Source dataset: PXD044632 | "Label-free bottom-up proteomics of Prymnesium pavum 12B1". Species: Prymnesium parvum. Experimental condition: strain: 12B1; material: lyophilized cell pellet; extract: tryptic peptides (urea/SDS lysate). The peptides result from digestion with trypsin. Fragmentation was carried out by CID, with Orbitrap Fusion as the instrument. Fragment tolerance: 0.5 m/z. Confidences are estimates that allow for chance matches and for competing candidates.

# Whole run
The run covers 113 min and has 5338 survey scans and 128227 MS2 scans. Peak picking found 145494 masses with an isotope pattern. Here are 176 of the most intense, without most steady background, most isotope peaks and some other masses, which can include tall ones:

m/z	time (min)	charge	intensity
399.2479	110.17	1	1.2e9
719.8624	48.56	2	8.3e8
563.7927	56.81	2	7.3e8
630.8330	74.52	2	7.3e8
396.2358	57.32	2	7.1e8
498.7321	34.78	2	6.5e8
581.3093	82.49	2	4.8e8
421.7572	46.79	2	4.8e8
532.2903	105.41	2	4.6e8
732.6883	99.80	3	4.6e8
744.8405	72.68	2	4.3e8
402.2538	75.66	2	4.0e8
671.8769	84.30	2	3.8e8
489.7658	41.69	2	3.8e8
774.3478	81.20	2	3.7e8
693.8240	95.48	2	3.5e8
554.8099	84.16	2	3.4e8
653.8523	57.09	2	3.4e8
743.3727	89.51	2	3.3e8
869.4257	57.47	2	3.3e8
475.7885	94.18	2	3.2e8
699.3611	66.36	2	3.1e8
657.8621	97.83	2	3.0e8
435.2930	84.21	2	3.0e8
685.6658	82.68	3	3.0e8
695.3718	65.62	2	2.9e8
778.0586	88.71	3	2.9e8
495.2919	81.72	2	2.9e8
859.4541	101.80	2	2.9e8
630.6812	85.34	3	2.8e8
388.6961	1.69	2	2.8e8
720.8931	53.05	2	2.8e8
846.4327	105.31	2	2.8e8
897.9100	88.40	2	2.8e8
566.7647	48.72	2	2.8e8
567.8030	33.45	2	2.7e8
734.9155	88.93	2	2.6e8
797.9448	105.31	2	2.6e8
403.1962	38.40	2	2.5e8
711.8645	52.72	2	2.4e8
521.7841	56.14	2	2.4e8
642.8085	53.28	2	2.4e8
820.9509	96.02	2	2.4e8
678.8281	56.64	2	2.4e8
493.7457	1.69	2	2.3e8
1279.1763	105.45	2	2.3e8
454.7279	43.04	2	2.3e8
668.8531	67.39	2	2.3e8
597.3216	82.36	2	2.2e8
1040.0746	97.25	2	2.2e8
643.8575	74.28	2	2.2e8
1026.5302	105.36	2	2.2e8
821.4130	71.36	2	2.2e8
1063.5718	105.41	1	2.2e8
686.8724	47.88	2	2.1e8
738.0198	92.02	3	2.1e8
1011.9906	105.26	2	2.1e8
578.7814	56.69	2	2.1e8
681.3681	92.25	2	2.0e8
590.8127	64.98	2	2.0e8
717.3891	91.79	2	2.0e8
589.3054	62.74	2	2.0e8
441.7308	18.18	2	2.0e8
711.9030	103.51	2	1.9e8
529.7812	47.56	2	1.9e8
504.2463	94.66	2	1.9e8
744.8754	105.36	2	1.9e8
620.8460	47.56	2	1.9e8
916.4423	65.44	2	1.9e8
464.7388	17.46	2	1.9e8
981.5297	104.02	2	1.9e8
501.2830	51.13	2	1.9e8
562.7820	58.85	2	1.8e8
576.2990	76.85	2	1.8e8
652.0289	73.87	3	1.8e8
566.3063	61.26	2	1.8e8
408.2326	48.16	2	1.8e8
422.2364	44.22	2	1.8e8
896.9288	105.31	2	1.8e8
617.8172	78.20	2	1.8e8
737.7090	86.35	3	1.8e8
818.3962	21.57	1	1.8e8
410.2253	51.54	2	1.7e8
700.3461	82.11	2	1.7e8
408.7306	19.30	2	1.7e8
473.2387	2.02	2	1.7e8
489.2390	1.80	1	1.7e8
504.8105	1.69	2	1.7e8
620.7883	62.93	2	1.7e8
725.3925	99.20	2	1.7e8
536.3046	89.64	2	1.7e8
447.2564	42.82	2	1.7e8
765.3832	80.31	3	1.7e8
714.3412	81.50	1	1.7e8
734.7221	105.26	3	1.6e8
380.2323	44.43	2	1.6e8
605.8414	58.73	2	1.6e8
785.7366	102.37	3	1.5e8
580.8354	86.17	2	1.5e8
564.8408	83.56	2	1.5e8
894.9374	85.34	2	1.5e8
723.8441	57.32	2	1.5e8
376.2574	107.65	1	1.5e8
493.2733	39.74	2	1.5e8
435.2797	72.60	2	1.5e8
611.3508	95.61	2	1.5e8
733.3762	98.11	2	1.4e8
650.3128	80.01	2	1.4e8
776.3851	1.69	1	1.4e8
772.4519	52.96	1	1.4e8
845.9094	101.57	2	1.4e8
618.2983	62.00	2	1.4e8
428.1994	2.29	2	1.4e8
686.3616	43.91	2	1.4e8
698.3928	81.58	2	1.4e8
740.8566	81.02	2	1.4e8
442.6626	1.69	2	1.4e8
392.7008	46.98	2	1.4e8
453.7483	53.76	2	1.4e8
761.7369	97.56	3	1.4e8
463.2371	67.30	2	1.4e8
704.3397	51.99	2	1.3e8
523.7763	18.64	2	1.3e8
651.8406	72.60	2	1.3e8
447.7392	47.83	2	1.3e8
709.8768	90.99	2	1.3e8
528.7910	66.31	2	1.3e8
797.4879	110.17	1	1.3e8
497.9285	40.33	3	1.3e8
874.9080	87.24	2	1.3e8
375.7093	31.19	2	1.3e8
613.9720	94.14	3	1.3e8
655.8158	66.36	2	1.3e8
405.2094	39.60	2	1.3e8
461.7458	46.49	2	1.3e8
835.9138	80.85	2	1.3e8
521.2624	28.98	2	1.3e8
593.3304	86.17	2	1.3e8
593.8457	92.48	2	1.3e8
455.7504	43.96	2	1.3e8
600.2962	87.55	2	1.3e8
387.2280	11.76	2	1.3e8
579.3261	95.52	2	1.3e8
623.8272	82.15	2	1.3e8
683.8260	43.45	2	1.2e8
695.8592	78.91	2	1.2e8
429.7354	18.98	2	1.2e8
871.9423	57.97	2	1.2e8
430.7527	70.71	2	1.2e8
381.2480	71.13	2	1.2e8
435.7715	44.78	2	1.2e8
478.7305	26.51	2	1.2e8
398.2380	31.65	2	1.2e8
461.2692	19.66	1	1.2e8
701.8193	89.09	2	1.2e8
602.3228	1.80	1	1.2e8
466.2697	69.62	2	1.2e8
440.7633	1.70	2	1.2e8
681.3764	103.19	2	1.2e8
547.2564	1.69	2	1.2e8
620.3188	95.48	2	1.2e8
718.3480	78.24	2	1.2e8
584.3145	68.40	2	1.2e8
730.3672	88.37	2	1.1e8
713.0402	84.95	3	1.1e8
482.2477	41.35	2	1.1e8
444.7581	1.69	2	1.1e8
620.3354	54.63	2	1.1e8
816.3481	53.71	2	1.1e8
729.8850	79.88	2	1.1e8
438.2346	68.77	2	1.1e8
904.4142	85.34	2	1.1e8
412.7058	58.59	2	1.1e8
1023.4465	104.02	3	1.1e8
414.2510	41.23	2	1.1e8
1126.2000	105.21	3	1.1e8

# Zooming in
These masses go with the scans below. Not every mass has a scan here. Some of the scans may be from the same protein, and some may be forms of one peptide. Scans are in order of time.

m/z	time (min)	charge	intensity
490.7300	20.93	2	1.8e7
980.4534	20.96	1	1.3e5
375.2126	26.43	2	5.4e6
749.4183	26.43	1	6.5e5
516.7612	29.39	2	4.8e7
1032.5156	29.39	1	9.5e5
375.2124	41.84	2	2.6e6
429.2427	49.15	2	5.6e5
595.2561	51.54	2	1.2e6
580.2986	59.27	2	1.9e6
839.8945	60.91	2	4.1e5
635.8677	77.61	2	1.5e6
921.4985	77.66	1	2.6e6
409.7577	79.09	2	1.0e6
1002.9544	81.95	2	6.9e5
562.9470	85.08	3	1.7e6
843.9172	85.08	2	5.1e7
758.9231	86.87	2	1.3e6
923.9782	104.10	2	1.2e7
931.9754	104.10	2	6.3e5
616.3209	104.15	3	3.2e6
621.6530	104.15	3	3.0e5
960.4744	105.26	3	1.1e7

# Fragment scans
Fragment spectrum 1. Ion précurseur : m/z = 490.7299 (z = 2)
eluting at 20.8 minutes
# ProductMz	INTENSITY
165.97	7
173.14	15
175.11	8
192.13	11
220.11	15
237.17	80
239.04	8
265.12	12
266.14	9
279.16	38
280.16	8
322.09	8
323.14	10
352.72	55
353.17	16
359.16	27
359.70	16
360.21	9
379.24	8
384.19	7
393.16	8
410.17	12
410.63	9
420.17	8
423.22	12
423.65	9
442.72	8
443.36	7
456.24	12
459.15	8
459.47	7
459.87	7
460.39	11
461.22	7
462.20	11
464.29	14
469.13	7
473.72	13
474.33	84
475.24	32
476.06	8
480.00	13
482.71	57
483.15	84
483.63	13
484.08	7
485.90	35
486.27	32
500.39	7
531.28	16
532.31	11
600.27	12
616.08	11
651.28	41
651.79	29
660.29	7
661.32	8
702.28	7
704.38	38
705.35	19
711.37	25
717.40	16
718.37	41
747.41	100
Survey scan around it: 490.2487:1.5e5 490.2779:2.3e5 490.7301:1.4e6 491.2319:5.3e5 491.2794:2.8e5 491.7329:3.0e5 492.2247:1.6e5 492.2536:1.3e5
Possible identities:
1. YTGEAHFR (confidence 0.90)
Source protein: phosphopyruvate hydratase (AB1Y20_011702, A0AB34IJ96)
Annotation:
175.11	y1
459.15	y3
265.12	b2
237.17	a2

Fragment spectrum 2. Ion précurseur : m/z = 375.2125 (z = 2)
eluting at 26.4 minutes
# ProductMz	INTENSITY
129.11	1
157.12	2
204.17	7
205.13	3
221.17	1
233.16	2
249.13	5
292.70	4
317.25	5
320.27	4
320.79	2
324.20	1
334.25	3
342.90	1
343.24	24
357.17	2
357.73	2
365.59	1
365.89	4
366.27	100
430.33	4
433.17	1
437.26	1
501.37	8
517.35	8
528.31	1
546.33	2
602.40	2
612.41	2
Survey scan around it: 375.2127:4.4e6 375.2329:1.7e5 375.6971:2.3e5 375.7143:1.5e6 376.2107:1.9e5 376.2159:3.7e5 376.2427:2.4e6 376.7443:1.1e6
Possible identities:
1. M[Oxidation]TALLGK (confidence 0.99)
Source protein: phosphopyruvate hydratase (AB1Y20_011702, A0AB34IJ96)
Annotation:
204.17	y2
317.25	y3
430.33	y4
501.37	y5
602.40	y6
249.13	b2
320.27	b3
546.33	b5
528.31	b5-H2O
221.17	a2
366.27	p-H2O^2

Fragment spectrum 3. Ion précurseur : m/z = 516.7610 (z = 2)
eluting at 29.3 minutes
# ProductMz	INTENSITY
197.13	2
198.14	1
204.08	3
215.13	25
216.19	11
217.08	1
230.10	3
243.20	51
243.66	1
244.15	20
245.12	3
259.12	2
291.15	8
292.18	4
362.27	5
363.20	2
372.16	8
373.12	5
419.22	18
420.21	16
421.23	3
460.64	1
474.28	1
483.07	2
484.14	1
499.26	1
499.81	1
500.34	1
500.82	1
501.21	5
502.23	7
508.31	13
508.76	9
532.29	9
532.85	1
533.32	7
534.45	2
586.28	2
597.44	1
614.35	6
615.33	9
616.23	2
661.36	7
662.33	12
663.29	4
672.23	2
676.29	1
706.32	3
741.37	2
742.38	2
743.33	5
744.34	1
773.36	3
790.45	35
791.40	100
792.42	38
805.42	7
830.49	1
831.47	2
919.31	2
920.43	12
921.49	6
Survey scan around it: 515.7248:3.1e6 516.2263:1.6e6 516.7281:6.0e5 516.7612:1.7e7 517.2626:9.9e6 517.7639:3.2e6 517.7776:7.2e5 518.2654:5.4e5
Possible identities:
1. IEEELGASGK (confidence 0.99)
Source protein: phosphopyruvate hydratase (AB1Y20_011702, A0AB34IJ96)
Annotation:
204.08	y2
291.15	y3
362.27	y4
419.22	y5
532.29	y6
661.36	y7
790.45	y8
243.20	b2
372.16	b3
501.21	b4
614.35	b5
742.38	b7
773.36	y8-NH3
215.13	a2

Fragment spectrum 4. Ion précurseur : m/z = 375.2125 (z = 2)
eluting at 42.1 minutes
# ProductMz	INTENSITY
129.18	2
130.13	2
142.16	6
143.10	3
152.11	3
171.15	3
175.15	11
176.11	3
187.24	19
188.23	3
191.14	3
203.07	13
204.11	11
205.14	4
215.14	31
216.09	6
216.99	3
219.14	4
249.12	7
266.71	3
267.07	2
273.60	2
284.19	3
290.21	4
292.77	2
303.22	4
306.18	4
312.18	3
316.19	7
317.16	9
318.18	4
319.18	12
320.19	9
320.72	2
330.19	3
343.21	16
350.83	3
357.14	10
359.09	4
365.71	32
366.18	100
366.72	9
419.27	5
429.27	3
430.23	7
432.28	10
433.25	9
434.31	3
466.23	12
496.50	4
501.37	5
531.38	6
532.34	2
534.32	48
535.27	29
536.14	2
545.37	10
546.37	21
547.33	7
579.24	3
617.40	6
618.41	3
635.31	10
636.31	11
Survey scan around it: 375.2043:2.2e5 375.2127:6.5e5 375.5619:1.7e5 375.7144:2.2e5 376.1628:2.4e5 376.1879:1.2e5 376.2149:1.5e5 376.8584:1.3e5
Same precursor as scan 2, but 16 min later. Recurring here: scan 2's b2, b3, b5, y3, y4 and y5.
Possible identities:
1. M[Oxidation]TALLGK (confidence 0.95)
Source protein: phosphopyruvate hydratase (AB1Y20_011702, A0AB34IJ96)
Annotation:
317.16	y3
430.23	y4
501.37	y5
249.12	b2
320.19	b3
433.25	b4
546.37	b5
129.18	y1-H2O
130.13	y1-NH3
366.18	p-H2O^2
434.31	b4 13C
547.33	b5 13C

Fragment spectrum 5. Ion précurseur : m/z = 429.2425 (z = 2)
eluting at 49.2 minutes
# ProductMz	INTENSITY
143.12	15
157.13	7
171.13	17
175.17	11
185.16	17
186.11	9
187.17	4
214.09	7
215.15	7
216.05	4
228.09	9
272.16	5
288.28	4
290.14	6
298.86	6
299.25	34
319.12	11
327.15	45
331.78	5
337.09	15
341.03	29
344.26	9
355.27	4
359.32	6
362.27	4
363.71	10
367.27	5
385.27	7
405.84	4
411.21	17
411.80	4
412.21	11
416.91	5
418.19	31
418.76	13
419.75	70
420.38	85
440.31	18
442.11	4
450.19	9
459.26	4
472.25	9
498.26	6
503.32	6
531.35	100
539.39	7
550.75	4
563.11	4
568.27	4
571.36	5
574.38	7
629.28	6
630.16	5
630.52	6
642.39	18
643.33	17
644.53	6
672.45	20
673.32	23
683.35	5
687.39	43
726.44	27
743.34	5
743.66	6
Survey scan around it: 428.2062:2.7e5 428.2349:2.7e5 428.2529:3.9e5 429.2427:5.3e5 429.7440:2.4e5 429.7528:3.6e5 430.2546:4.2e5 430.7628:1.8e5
Possible identities:
1. GLGVLQDR (confidence 0.99)
Source protein: Receptor ligand binding region domain-containing protein (AB1Y20_016052, A0AB34JYF9)
Annotation:
175.17	y1
290.14	y2
418.19	y3
531.35	y4
687.39	y6
344.26	y6^2
171.13	b2
228.09	b3
327.15	b4
440.31	b5
568.27	b6
683.35	b7
157.13	y1-H2O
272.16	y2-H2O
143.12	a2
420.38	p-H2O^2

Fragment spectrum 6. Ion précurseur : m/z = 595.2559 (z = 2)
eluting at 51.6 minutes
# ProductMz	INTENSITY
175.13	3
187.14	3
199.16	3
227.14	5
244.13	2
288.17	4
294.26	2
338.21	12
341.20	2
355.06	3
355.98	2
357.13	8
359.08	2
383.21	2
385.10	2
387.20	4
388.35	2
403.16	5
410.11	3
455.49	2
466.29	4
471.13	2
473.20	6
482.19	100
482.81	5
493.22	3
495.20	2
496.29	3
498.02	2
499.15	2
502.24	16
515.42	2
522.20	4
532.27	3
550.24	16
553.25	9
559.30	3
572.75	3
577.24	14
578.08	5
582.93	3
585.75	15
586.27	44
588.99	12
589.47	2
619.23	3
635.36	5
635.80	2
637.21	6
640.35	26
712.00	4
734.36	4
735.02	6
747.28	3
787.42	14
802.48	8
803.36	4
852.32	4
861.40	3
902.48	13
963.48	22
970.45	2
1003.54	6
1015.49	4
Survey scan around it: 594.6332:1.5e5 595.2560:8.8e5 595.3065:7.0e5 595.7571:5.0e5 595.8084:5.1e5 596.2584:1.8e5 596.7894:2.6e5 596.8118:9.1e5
Possible identities:
1. DATDFSSQYR (confidence 0.99)
Source protein: Receptor ligand binding region domain-containing protein (AB1Y20_016052, A0AB34JYF9)
Annotation:
175.13	y1
338.21	y2
466.29	y3
553.25	y4
640.35	y5
787.42	y6
902.48	y7
1003.54	y8
502.24	y8^2
187.14	b2
288.17	b3
403.16	b4
550.24	b5
637.21	b6
852.32	b8
1015.49	b9
385.10	b4-H2O
532.27	b5-H2O
619.23	b6-H2O
522.20	a5
586.27	p-H2O^2

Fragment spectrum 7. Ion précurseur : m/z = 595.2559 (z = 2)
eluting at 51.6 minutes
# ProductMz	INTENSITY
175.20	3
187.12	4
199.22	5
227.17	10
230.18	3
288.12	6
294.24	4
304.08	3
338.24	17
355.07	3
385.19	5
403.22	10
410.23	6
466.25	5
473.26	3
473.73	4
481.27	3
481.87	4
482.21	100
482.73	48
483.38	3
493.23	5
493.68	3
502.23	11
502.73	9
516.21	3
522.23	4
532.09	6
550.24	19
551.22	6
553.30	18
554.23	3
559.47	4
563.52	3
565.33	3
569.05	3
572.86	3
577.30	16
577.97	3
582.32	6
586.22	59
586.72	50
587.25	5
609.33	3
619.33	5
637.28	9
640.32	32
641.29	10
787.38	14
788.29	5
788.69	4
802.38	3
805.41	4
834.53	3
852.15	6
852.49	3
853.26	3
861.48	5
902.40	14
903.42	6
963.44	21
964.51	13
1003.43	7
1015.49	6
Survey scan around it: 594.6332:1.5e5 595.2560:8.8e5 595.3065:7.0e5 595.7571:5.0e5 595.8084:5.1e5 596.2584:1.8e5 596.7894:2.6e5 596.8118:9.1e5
Same precursor as scan 6 and at about the same time. Shared peaks include scan 6's y2, y3, y4, y5, y6, y7, y8 and y8^2.
Possible identities:
1. DATDFSSQYR (confidence 0.99)
Source protein: Receptor ligand binding region domain-containing protein (AB1Y20_016052, A0AB34JYF9)
Annotation:
175.20	y1
338.24	y2
466.25	y3
553.30	y4
640.32	y5
787.38	y6
902.40	y7
1003.43	y8
502.23	y8^2
187.12	b2
288.12	b3
403.22	b4
550.24	b5
637.28	b6
852.49	b8
1015.49	b9
385.19	b4-H2O
619.33	b6-H2O
522.23	a5
586.22	p-H2O^2
551.22	b5 13C
554.23	y4 13C
641.29	y5 13C
788.29	y6 13C
903.42	y7 13C

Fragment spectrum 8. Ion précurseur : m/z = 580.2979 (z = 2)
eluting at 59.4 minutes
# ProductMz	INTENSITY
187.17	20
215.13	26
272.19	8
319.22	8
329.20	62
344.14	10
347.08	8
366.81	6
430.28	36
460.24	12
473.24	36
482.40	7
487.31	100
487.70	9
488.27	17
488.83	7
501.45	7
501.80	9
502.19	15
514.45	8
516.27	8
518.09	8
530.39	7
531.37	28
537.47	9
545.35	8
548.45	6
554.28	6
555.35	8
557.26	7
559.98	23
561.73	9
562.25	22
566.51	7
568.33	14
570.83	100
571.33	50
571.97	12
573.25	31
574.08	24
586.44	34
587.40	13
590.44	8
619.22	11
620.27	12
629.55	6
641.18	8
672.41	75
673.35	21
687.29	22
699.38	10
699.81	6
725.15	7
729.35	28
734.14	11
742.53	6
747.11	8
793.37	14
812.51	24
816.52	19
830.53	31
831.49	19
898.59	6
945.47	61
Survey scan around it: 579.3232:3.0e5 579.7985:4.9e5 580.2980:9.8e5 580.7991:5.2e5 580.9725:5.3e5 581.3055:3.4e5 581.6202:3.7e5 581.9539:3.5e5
Possible identities:
1. GC[Carbamidomethyl]ELLVGTPGR isolated at M+1 (confidence 0.85)
2. TLEEGVDGLAR (confidence 0.10)
The evidence is split between these peptides.
Annotation (best match):
329.20	y3
430.28	y4
487.31	y5
586.44	y6
699.38	y7
812.51	y8
347.08	b3
460.24	b4
573.25	b5
672.41	b6
729.35	b7
830.53	b8
215.13	y2-NH3
568.33	y6-H2O
555.35	b5-H2O
319.22	a3
545.35	a5
570.83	p-H2O^2
587.40	y6 13C
673.35	b6 13C
831.49	b8 13C

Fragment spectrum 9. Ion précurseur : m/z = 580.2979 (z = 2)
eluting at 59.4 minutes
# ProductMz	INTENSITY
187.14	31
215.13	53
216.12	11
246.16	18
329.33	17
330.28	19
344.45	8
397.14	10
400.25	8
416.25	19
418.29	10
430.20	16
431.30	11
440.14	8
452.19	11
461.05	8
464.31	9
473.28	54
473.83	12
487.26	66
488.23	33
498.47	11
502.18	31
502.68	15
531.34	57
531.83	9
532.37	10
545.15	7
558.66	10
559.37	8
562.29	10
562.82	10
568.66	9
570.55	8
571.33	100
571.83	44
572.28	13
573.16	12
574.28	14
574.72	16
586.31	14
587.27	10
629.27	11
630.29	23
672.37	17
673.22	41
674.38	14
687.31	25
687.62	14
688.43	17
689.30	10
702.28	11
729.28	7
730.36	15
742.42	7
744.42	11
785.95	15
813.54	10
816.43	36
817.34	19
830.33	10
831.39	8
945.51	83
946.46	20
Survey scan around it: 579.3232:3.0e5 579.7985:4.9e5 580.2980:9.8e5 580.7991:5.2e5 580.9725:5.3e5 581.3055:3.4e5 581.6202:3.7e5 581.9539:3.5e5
Possible identities:
1. TLEEGVDGLAR (confidence 0.99)
Source protein: t-SNARE coiled-coil homology domain-containing protein (AB1Y20_022419, A0AB34JIR3)
Annotation:
246.16	y2
416.25	y4
531.34	y5
630.29	y6
687.31	y7
344.45	y7^2
816.43	y8
945.51	y9
215.13	b2
629.27	b6
744.42	b7
187.14	a2
473.28	b4 or y9^2
571.33	p-H2O^2
817.34	y8 13C
946.46	y9 13C

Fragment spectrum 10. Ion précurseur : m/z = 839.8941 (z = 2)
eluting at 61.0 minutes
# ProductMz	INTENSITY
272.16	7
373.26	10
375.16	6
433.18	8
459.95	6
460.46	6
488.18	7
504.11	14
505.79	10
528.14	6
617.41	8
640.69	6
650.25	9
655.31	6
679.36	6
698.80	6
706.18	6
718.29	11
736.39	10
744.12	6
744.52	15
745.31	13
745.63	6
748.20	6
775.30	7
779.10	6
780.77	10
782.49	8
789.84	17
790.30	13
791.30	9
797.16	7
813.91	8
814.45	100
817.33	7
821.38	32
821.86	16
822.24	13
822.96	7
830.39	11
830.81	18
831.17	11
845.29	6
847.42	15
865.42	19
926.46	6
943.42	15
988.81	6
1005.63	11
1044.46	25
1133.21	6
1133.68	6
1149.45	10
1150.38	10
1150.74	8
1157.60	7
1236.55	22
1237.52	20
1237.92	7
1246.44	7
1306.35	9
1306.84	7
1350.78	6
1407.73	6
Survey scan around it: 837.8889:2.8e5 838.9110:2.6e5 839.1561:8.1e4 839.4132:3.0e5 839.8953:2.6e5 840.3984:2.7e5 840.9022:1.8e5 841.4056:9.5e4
Possible identities:
1. GAYTELTEPEGASTPR (confidence 0.90)
Source protein: Sugar phosphate transporter domain-containing protein (AB1Y20_013886, A0AB34IHA3)
Annotation:
272.16	y2
373.26	y3
460.46	y4
814.45	y8
943.42	y9
1044.46	y10
1157.60	y11
736.39	b7
865.42	b8
1407.73	b14
926.46	y9-NH3
375.16	b4-H2O
504.11	b5-H2O
617.41	b6-H2O
718.29	b7-H2O
847.42	b8-H2O
830.81	p-H2O^2

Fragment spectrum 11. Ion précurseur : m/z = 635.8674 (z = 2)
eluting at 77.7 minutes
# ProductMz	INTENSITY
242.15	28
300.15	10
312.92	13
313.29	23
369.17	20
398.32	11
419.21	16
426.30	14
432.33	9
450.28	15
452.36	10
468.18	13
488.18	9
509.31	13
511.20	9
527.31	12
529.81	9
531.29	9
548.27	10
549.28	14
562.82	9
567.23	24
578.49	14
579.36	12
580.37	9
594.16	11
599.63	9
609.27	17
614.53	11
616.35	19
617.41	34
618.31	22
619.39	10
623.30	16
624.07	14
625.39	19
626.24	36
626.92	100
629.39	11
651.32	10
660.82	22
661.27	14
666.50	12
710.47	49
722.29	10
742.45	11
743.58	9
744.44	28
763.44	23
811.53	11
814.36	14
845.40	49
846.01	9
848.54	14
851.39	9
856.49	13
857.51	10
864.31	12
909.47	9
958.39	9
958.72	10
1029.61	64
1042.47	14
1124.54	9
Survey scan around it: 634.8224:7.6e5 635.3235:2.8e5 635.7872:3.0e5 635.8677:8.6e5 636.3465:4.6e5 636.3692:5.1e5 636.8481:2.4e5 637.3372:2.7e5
Possible identities:
1. LQALTGDLQIAK (confidence 0.99)
Source protein: t-SNARE coiled-coil homology domain-containing protein (AB1Y20_022419, A0AB34JIR3)
Annotation:
744.44	y7
845.40	y8
1029.61	y10
242.15	b2
426.30	b4
527.31	b5
509.31	b5-H2O
398.32	a4
313.29	b3 or y3-H2O
626.92	p-H2O^2

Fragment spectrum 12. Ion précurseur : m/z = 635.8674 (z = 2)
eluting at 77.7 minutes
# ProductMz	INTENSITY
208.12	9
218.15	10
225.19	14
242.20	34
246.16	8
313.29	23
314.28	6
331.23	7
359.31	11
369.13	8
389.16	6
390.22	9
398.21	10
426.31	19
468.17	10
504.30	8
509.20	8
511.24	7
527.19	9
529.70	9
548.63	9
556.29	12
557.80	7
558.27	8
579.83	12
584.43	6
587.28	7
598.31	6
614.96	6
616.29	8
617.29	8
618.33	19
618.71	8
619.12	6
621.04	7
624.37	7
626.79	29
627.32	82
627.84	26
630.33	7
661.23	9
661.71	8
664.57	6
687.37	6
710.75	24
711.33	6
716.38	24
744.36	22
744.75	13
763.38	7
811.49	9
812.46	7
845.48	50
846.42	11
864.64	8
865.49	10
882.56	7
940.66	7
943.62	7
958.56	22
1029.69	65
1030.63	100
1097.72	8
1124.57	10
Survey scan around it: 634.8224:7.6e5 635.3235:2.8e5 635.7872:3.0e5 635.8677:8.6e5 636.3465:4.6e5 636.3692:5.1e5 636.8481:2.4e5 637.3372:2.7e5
The same precursor as scan 11 and at about the same time. Shared peaks include scan 11's b2, b4, b5, y7, y8 and y10.
Possible identities:
1. LQALTGDLQIAK (confidence 0.99)
Source protein: t-SNARE coiled-coil homology domain-containing protein (AB1Y20_022419, A0AB34JIR3)
Annotation:
218.15	y2
331.23	y3
687.37	y6
744.36	y7
845.48	y8
958.56	y9
1029.69	y10
242.20	b2
426.31	b4
527.19	b5
584.43	b6
1124.57	b11
225.19	b2-NH3
509.20	b5-H2O
398.21	a4
313.29	b3 or y3-H2O
627.32	p-H2O^2
846.42	y8 13C

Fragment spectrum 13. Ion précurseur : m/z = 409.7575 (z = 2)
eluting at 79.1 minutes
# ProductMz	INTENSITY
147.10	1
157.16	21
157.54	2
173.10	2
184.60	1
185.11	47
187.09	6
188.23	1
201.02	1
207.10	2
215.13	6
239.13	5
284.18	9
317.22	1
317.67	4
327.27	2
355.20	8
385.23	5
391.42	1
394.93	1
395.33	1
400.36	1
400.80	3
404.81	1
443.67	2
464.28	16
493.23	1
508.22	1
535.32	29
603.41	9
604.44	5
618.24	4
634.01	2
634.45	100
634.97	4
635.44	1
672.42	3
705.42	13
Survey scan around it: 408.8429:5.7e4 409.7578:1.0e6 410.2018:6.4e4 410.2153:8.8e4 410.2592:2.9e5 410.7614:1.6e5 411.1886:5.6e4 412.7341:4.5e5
Possible identities:
1. LAVAGFLK (confidence 0.98)
Source protein: Receptor ligand binding region domain-containing protein (AB1Y20_016052, A0AB34JYF9)
Annotation:
147.10	y1
464.28	y4
535.32	y5
634.45	y6
317.67	y6^2
705.42	y7
185.11	b2
284.18	b3
355.20	b4
672.42	b7
157.16	a2
327.27	a4
400.80	p-H2O^2

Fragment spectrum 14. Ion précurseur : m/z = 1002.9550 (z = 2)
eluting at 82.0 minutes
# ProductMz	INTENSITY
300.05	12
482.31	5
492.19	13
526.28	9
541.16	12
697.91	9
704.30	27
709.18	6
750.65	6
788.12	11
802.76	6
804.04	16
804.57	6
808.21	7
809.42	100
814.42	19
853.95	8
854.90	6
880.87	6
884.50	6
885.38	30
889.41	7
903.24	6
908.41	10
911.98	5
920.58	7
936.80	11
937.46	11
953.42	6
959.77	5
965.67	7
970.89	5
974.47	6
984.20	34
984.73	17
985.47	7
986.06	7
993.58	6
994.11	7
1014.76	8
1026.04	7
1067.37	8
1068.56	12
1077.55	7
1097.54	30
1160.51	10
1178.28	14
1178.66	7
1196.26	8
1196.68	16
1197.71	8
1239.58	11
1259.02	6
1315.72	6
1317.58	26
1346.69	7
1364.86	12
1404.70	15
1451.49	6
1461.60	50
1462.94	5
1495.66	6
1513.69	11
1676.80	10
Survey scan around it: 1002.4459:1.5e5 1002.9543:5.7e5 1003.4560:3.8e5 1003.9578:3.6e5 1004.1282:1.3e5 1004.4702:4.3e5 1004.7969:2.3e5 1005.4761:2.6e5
Possible identities:
1. TSELLGSGYC[Carbamidomethyl]QPGYYGPR (confidence 0.99)
Source protein: Receptor ligand binding region domain-containing protein (AB1Y20_016052, A0AB34JYF9)
Annotation:
492.19	y4
809.42	y7
937.46	y8
1097.54	y9
1317.58	y11
1404.70	y12
1461.60	y13
788.12	y14^2
908.41	b9
1068.56	b10
1196.68	b11
1513.69	b14
1676.80	b15
920.58	y8-NH3
300.05	b3-H2O
526.28	b5-H2O
1178.66	b11-H2O
1495.66	b14-H2O
994.11	p-H2O^2
1197.71	b11 13C

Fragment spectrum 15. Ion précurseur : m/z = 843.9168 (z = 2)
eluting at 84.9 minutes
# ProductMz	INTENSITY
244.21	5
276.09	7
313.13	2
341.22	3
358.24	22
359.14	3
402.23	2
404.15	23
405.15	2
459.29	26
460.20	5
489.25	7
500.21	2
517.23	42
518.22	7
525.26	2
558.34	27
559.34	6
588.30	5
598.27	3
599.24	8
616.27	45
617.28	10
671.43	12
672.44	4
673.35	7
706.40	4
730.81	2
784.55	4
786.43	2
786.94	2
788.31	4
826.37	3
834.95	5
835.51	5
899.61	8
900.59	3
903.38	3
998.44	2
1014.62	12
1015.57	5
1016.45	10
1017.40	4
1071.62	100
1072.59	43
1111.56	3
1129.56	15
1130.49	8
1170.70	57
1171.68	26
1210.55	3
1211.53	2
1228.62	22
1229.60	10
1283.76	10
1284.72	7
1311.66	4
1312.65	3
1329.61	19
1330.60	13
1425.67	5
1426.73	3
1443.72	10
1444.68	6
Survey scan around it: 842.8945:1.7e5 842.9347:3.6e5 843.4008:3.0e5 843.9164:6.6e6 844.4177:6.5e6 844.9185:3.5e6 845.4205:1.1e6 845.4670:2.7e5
Possible identities:
1. DC[Carbamidomethyl]QIVGDDLLVTNPK (confidence 0.99)
Source protein: phosphopyruvate hydratase (AB1Y20_011702, A0AB34IJ96)
Annotation:
244.21	y2
358.24	y3
459.29	y4
558.34	y5
671.43	y6
784.55	y7
899.61	y8
1014.62	y9
1071.62	y10
1170.70	y11
1283.76	y12
706.40	y13^2
786.43	y14^2
276.09	b2
404.15	b3
517.23	b4
616.27	b5
673.35	b6
788.31	b7
903.38	b8
1016.45	b9
1129.56	b10
1228.62	b11
1329.61	b12
1443.72	b13
341.22	y3-NH3
500.21	b4-NH3
598.27	b5-H2O
599.24	b5-NH3
998.44	b9-H2O
1111.56	b10-H2O
1210.55	b11-H2O
1311.66	b12-H2O
1425.67	b13-H2O
489.25	a4
588.30	a5
834.95	p-H2O^2
359.14	y3 13C
405.15	b3 13C
460.20	y4 13C
518.22	b4 13C
559.34	y5 13C
617.28	b5 13C
672.44	y6 13C
900.59	y8 13C
1015.57	y9 13C
1017.40	b9 13C
1072.59	y10 13C
1130.49	b10 13C
1171.68	y11 13C
1229.60	b11 13C
1284.72	y12 13C
1330.60	b12 13C
1444.68	b13 13C

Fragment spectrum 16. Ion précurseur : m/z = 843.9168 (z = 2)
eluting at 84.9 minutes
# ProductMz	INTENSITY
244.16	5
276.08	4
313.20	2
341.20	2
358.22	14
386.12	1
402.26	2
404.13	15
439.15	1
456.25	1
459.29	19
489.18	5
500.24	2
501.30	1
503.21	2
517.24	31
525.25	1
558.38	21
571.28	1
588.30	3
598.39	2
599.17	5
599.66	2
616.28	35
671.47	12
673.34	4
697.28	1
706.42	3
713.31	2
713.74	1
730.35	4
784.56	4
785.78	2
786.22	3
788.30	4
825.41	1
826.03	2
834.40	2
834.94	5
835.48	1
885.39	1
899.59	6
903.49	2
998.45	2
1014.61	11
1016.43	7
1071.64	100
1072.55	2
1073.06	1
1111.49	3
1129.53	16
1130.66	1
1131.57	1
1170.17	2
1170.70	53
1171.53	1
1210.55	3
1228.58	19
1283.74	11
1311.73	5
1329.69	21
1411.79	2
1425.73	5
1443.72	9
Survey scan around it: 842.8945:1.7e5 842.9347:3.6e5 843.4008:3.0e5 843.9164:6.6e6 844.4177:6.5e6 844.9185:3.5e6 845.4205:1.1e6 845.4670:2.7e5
The same precursor as scan 15 and at about the same time. Shared peaks include scan 15's y6, y7, y8, y9, y10, y11, y12 and y13^2.
Possible identities:
1. DC[Carbamidomethyl]QIVGDDLLVTNPK (confidence 0.99)
Source protein: phosphopyruvate hydratase (AB1Y20_011702, A0AB34IJ96)
Annotation:
244.16	y2
358.22	y3
459.29	y4
558.38	y5
671.47	y6
784.56	y7
899.59	y8
1014.61	y9
1071.64	y10
1170.70	y11
1283.74	y12
1411.79	y13
706.42	y13^2
276.08	b2
404.13	b3
517.24	b4
616.28	b5
673.34	b6
788.30	b7
1016.43	b9
1129.53	b10
1228.58	b11
1329.69	b12
1443.72	b13
500.24	b4-NH3
598.39	b5-H2O
599.17	b5-NH3
885.39	b8-H2O
998.45	b9-H2O
1111.49	b10-H2O
1210.55	b11-H2O
1311.73	b12-H2O
1425.73	b13-H2O
489.18	a4
588.30	a5
834.94	p-H2O^2
1072.55	y10 13C
1130.66	b10 13C
1171.53	y11 13C

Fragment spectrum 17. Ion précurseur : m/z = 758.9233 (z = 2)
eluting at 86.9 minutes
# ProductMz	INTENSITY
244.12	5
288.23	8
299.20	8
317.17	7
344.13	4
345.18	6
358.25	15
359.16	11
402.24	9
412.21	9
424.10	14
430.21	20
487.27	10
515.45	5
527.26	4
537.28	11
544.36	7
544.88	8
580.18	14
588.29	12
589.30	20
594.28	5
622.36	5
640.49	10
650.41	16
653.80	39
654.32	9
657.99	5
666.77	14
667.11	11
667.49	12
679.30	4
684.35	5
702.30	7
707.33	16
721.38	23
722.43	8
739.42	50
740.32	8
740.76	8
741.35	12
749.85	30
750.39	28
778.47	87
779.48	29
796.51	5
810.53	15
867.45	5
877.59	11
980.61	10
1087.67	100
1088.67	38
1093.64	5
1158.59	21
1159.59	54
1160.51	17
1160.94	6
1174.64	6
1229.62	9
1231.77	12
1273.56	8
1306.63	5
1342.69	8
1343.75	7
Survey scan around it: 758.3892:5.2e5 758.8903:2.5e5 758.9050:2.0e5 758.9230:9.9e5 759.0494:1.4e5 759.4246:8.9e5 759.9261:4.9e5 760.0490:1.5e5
Possible identities:
1. AITGSPLVGAYQAIR (confidence 0.99)
Source protein: Receptor ligand binding region domain-containing protein (AB1Y20_016052, A0AB34JYF9)
Annotation:
288.23	y2
487.27	y4
650.41	y5
721.38	y6
778.47	y7
877.59	y8
1087.67	y10
544.36	y10^2
1174.64	y11
1231.77	y12
667.11	y13^2
430.21	b5
527.26	b6
640.49	b7
739.42	b8
796.51	b9
867.45	b10
1158.59	b12
1229.62	b13
1342.69	b14
657.99	y13-H2O^2
412.21	b5-H2O
622.36	b7-H2O
402.24	a5
749.85	p-H2O^2
740.32	b8 13C
779.48	y7 13C
1088.67	y10 13C
1343.75	b14 13C

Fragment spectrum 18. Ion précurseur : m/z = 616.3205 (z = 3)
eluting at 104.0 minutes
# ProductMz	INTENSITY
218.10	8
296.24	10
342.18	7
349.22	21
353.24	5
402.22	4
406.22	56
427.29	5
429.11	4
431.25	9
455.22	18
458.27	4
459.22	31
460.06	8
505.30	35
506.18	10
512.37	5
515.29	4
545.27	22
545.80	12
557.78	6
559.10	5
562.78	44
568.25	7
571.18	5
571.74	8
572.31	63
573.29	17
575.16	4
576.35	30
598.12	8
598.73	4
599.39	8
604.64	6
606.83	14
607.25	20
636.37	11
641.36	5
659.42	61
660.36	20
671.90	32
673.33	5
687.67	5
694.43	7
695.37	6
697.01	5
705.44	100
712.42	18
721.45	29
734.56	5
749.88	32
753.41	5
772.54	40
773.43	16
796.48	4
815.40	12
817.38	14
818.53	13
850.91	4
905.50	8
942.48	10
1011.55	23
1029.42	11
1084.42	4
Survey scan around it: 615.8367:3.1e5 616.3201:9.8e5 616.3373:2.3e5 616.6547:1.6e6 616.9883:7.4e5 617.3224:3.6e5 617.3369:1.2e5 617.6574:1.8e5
Possible identities:
1. VNQIGSITESIEAVGMAK (confidence 0.99)
Source protein: phosphopyruvate hydratase (AB1Y20_011702, A0AB34IJ96)
Annotation:
218.10	y2
349.22	y3
406.22	y4
505.30	y5
576.35	y6
705.44	y7
353.24	y7^2
905.50	y9
568.25	y11^2
697.01	y14^2
753.41	y15^2
817.38	y16^2
342.18	b3
455.22	b4
512.37	b5
599.39	b6
712.42	b7
942.48	b9
1029.42	b10
515.29	b10^2
572.31	b11^2
636.37	b12^2
671.90	b13^2
721.45	b14^2
749.88	b15^2
815.40	b16^2
850.91	b17^2
659.42	y13-H2O^2
694.43	b7-H2O
796.48	b8-NH3
1011.55	b10-H2O
562.78	b11-H2O^2
427.29	a4
506.18	y5 13C

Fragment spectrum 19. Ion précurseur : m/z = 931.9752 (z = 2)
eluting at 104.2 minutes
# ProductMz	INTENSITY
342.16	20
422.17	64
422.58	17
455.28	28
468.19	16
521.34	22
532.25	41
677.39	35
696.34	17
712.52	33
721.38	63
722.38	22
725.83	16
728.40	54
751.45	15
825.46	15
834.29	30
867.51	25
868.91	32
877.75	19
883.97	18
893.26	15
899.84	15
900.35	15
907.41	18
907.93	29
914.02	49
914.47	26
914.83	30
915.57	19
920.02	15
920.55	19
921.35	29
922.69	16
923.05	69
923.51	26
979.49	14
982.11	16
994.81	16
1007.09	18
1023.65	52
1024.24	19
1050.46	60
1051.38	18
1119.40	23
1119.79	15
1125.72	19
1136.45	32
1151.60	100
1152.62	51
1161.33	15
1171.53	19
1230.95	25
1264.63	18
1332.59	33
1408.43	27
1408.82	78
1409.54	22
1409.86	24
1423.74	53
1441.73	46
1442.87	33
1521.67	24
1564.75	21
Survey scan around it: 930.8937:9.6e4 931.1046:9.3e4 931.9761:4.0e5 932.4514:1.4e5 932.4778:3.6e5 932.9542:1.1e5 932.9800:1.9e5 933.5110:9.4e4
Against scan 18, this peptide measures about 16.00 Da heavier. Shared peaks include that scan's b3, b4 and b7. Moved by the same mass, divided by the ion's charge: scan 18's y4 to 422.17, y5 to 521.34, y7 to 721.38, y9 to 921.35, y16^2 to 825.46.
Possible identities:
1. VNQIGSITESIEAVGM[Oxidation]AK (confidence 0.99)
Source protein: phosphopyruvate hydratase (AB1Y20_011702, A0AB34IJ96)
Annotation:
422.17	y4
521.34	y5
721.38	y7
834.29	y8
921.35	y9
1050.46	y10
1151.60	y11
1264.63	y12
1408.82	y14
1521.67	y15
825.46	y16^2
342.16	b3
455.28	b4
712.52	b7
1441.73	b14
1423.74	b14-H2O
923.05	p-H2O^2
722.38	y7 13C
1051.38	y10 13C
1152.62	y11 13C
1442.87	b14 13C

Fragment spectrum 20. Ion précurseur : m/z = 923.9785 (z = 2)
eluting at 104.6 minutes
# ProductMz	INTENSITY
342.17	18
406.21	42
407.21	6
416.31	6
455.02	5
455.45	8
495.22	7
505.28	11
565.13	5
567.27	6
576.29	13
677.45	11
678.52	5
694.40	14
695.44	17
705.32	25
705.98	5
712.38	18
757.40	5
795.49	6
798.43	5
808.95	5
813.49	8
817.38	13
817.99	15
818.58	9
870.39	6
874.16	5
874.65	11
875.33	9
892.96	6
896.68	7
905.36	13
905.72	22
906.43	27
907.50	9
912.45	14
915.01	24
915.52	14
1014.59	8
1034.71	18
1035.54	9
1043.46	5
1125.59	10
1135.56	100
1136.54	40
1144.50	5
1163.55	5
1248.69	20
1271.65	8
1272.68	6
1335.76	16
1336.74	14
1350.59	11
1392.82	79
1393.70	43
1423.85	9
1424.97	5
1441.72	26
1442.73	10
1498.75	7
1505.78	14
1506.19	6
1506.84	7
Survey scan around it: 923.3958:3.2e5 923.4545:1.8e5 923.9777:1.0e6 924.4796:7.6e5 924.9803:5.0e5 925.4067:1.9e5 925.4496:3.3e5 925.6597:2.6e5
Same neutral mass as scan 18, at another charge. Shared peaks include that scan's b3, b7, y4, y5, y6, y7, y9 and y16^2.
Possible identities:
1. VNQIGSITESIEAVGMAK (confidence 0.99)
Source protein: phosphopyruvate hydratase (AB1Y20_011702, A0AB34IJ96)
Annotation:
406.21	y4
505.28	y5
576.29	y6
705.32	y7
905.36	y9
1034.71	y10
1135.56	y11
1248.69	y12
1335.76	y13
1392.82	y14
1505.78	y15
817.38	y16^2
874.65	y17^2
342.17	b3
712.38	b7
813.49	b8
1271.65	b12
1441.72	b14
1498.75	b15
495.22	b5-NH3
694.40	b7-H2O
695.44	b7-NH3
795.49	b8-H2O
1125.59	b11-NH3
915.01	p-H2O^2
407.21	y4 13C
1035.54	y10 13C
1136.54	y11 13C
1272.68	b12 13C
1336.74	y13 13C
1393.70	y14 13C
1442.73	b14 13C

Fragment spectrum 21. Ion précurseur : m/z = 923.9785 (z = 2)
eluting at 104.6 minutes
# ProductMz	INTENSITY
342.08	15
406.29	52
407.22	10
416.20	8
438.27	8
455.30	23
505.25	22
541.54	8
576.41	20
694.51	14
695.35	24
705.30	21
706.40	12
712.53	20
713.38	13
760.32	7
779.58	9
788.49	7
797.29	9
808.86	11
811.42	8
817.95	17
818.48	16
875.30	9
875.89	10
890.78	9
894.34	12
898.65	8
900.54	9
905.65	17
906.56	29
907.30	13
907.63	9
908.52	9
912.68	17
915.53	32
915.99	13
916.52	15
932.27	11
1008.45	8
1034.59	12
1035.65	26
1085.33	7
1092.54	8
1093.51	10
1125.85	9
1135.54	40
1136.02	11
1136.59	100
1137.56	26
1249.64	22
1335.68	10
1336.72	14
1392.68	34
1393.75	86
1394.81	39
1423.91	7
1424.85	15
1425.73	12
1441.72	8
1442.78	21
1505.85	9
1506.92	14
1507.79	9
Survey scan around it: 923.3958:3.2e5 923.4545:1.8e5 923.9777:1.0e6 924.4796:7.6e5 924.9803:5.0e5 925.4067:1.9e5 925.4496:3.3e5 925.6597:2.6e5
Same precursor as scan 20 and at about the same time. Recurring here: scan 20's y6, y7, y9, y10, y11, y13, y14 and y15.
Possible identities:
1. VNQIGSITESIEAVGMAK (confidence 0.99)
Source protein: phosphopyruvate hydratase (AB1Y20_011702, A0AB34IJ96)
Annotation:
406.29	y4
505.25	y5
576.41	y6
705.30	y7
818.48	y8
905.65	y9
1034.59	y10
1135.54	y11
1335.68	y13
1392.68	y14
1505.85	y15
342.08	b3
455.30	b4
712.53	b7
1441.72	b14
438.27	b4-NH3
694.51	b7-H2O
695.35	b7-NH3
1423.91	b14-H2O
1424.85	b14-NH3
407.22	y4 13C
706.40	y7 13C
1425.73	b14-NH3 13C

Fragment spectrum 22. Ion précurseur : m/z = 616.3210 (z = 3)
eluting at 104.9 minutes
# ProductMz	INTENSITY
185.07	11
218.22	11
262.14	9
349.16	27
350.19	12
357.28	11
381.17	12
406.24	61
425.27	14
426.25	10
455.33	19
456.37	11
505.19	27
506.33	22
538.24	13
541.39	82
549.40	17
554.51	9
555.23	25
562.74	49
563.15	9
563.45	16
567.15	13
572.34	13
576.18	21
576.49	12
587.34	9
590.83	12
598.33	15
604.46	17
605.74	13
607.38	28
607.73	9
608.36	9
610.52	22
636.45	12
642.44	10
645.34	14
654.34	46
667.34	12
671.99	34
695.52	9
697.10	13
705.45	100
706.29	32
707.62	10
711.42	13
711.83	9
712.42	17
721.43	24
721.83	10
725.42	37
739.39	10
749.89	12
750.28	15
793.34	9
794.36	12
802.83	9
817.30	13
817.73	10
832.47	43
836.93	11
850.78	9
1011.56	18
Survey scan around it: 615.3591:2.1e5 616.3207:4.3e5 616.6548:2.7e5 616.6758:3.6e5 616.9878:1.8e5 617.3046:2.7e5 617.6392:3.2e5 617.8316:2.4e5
Same neutral mass as scan 20, in a different charge state and at about the same time. Recurring here: that scan's b7, y4, y5, y6, y7 and y16^2.
Possible identities:
1. VNQIGSITESIEAVGMAK (confidence 0.99)
Source protein: phosphopyruvate hydratase (AB1Y20_011702, A0AB34IJ96)
Annotation:
218.22	y2
349.16	y3
406.24	y4
505.19	y5
576.18	y6
705.45	y7
697.10	y14^2
817.73	y16^2
455.33	b4
712.42	b7
636.45	b12^2
671.99	b13^2
721.43	b14^2
749.89	b15^2
562.74	b11-H2O^2
610.52	p-H2O^3
706.29	y7 13C

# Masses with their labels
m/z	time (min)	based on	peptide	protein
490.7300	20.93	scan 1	YTGEAHFR	phosphopyruvate hydratase (A0AB34IJ96)
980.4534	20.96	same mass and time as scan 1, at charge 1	YTGEAHFR	phosphopyruvate hydratase (A0AB34IJ96)
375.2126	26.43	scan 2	M[Oxidation]TALLGK	phosphopyruvate hydratase (A0AB34IJ96)
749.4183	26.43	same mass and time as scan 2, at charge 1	M[Oxidation]TALLGK	phosphopyruvate hydratase (A0AB34IJ96)
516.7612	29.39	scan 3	IEEELGASGK	phosphopyruvate hydratase (A0AB34IJ96)
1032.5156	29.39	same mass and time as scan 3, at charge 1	IEEELGASGK	phosphopyruvate hydratase (A0AB34IJ96)
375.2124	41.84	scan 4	M[Oxidation]TALLGK	phosphopyruvate hydratase (A0AB34IJ96)
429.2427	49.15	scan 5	GLGVLQDR	Receptor ligand binding region domain-containing protein (A0AB34JYF9)
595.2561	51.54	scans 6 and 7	DATDFSSQYR	Receptor ligand binding region domain-containing protein (A0AB34JYF9)
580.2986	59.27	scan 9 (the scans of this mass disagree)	TLEEGVDGLAR	t-SNARE coiled-coil homology domain-containing protein (A0AB34JIR3)
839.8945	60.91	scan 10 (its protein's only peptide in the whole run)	GAYTELTEPEGASTPR	Sugar phosphate transporter domain-containing protein (A0AB34IHA3) (rests on one peptide)
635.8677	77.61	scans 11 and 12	LQALTGDLQIAK	t-SNARE coiled-coil homology domain-containing protein (A0AB34JIR3)
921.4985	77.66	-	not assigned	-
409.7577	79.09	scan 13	LAVAGFLK	Receptor ligand binding region domain-containing protein (A0AB34JYF9)
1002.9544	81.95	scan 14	TSELLGSGYC[Carbamidomethyl]QPGYYGPR	Receptor ligand binding region domain-containing protein (A0AB34JYF9)
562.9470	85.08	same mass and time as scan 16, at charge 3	DC[Carbamidomethyl]QIVGDDLLVTNPK	phosphopyruvate hydratase (A0AB34IJ96)
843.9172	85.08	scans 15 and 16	DC[Carbamidomethyl]QIVGDDLLVTNPK	phosphopyruvate hydratase (A0AB34IJ96)
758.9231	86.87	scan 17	AITGSPLVGAYQAIR	Receptor ligand binding region domain-containing protein (A0AB34JYF9)
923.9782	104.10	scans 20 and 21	VNQIGSITESIEAVGMAK	phosphopyruvate hydratase (A0AB34IJ96)
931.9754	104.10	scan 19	VNQIGSITESIEAVGM[Oxidation]AK	phosphopyruvate hydratase (A0AB34IJ96)
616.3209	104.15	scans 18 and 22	VNQIGSITESIEAVGMAK	phosphopyruvate hydratase (A0AB34IJ96)
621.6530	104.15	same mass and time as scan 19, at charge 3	VNQIGSITESIEAVGM[Oxidation]AK	phosphopyruvate hydratase (A0AB34IJ96)
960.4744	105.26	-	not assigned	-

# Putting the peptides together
- Scans 1, 2, 3, 4, 15, 16, 18, 19, 20, 21 and 22: 5 peptides of phosphopyruvate hydratase (AB1Y20_011702, A0AB34IJ96). These scans cover residues 317-338, 356-373 and 425-442 of its 449 residues.
- Scans 5, 6, 7, 13, 14 and 17: 5 peptides of Receptor ligand binding region domain-containing protein (AB1Y20_016052, A0AB34JYF9). These scans cover residues 11-25, 659-668, 1524-1541, 1863-1870 and 2569-2576 of its 2622 residues.
- Scans 9, 11 and 12: 2 peptides of t-SNARE coiled-coil homology domain-containing protein (AB1Y20_022419, A0AB34JIR3). These scans cover residues 39-49 and 102-113 of its 263 residues.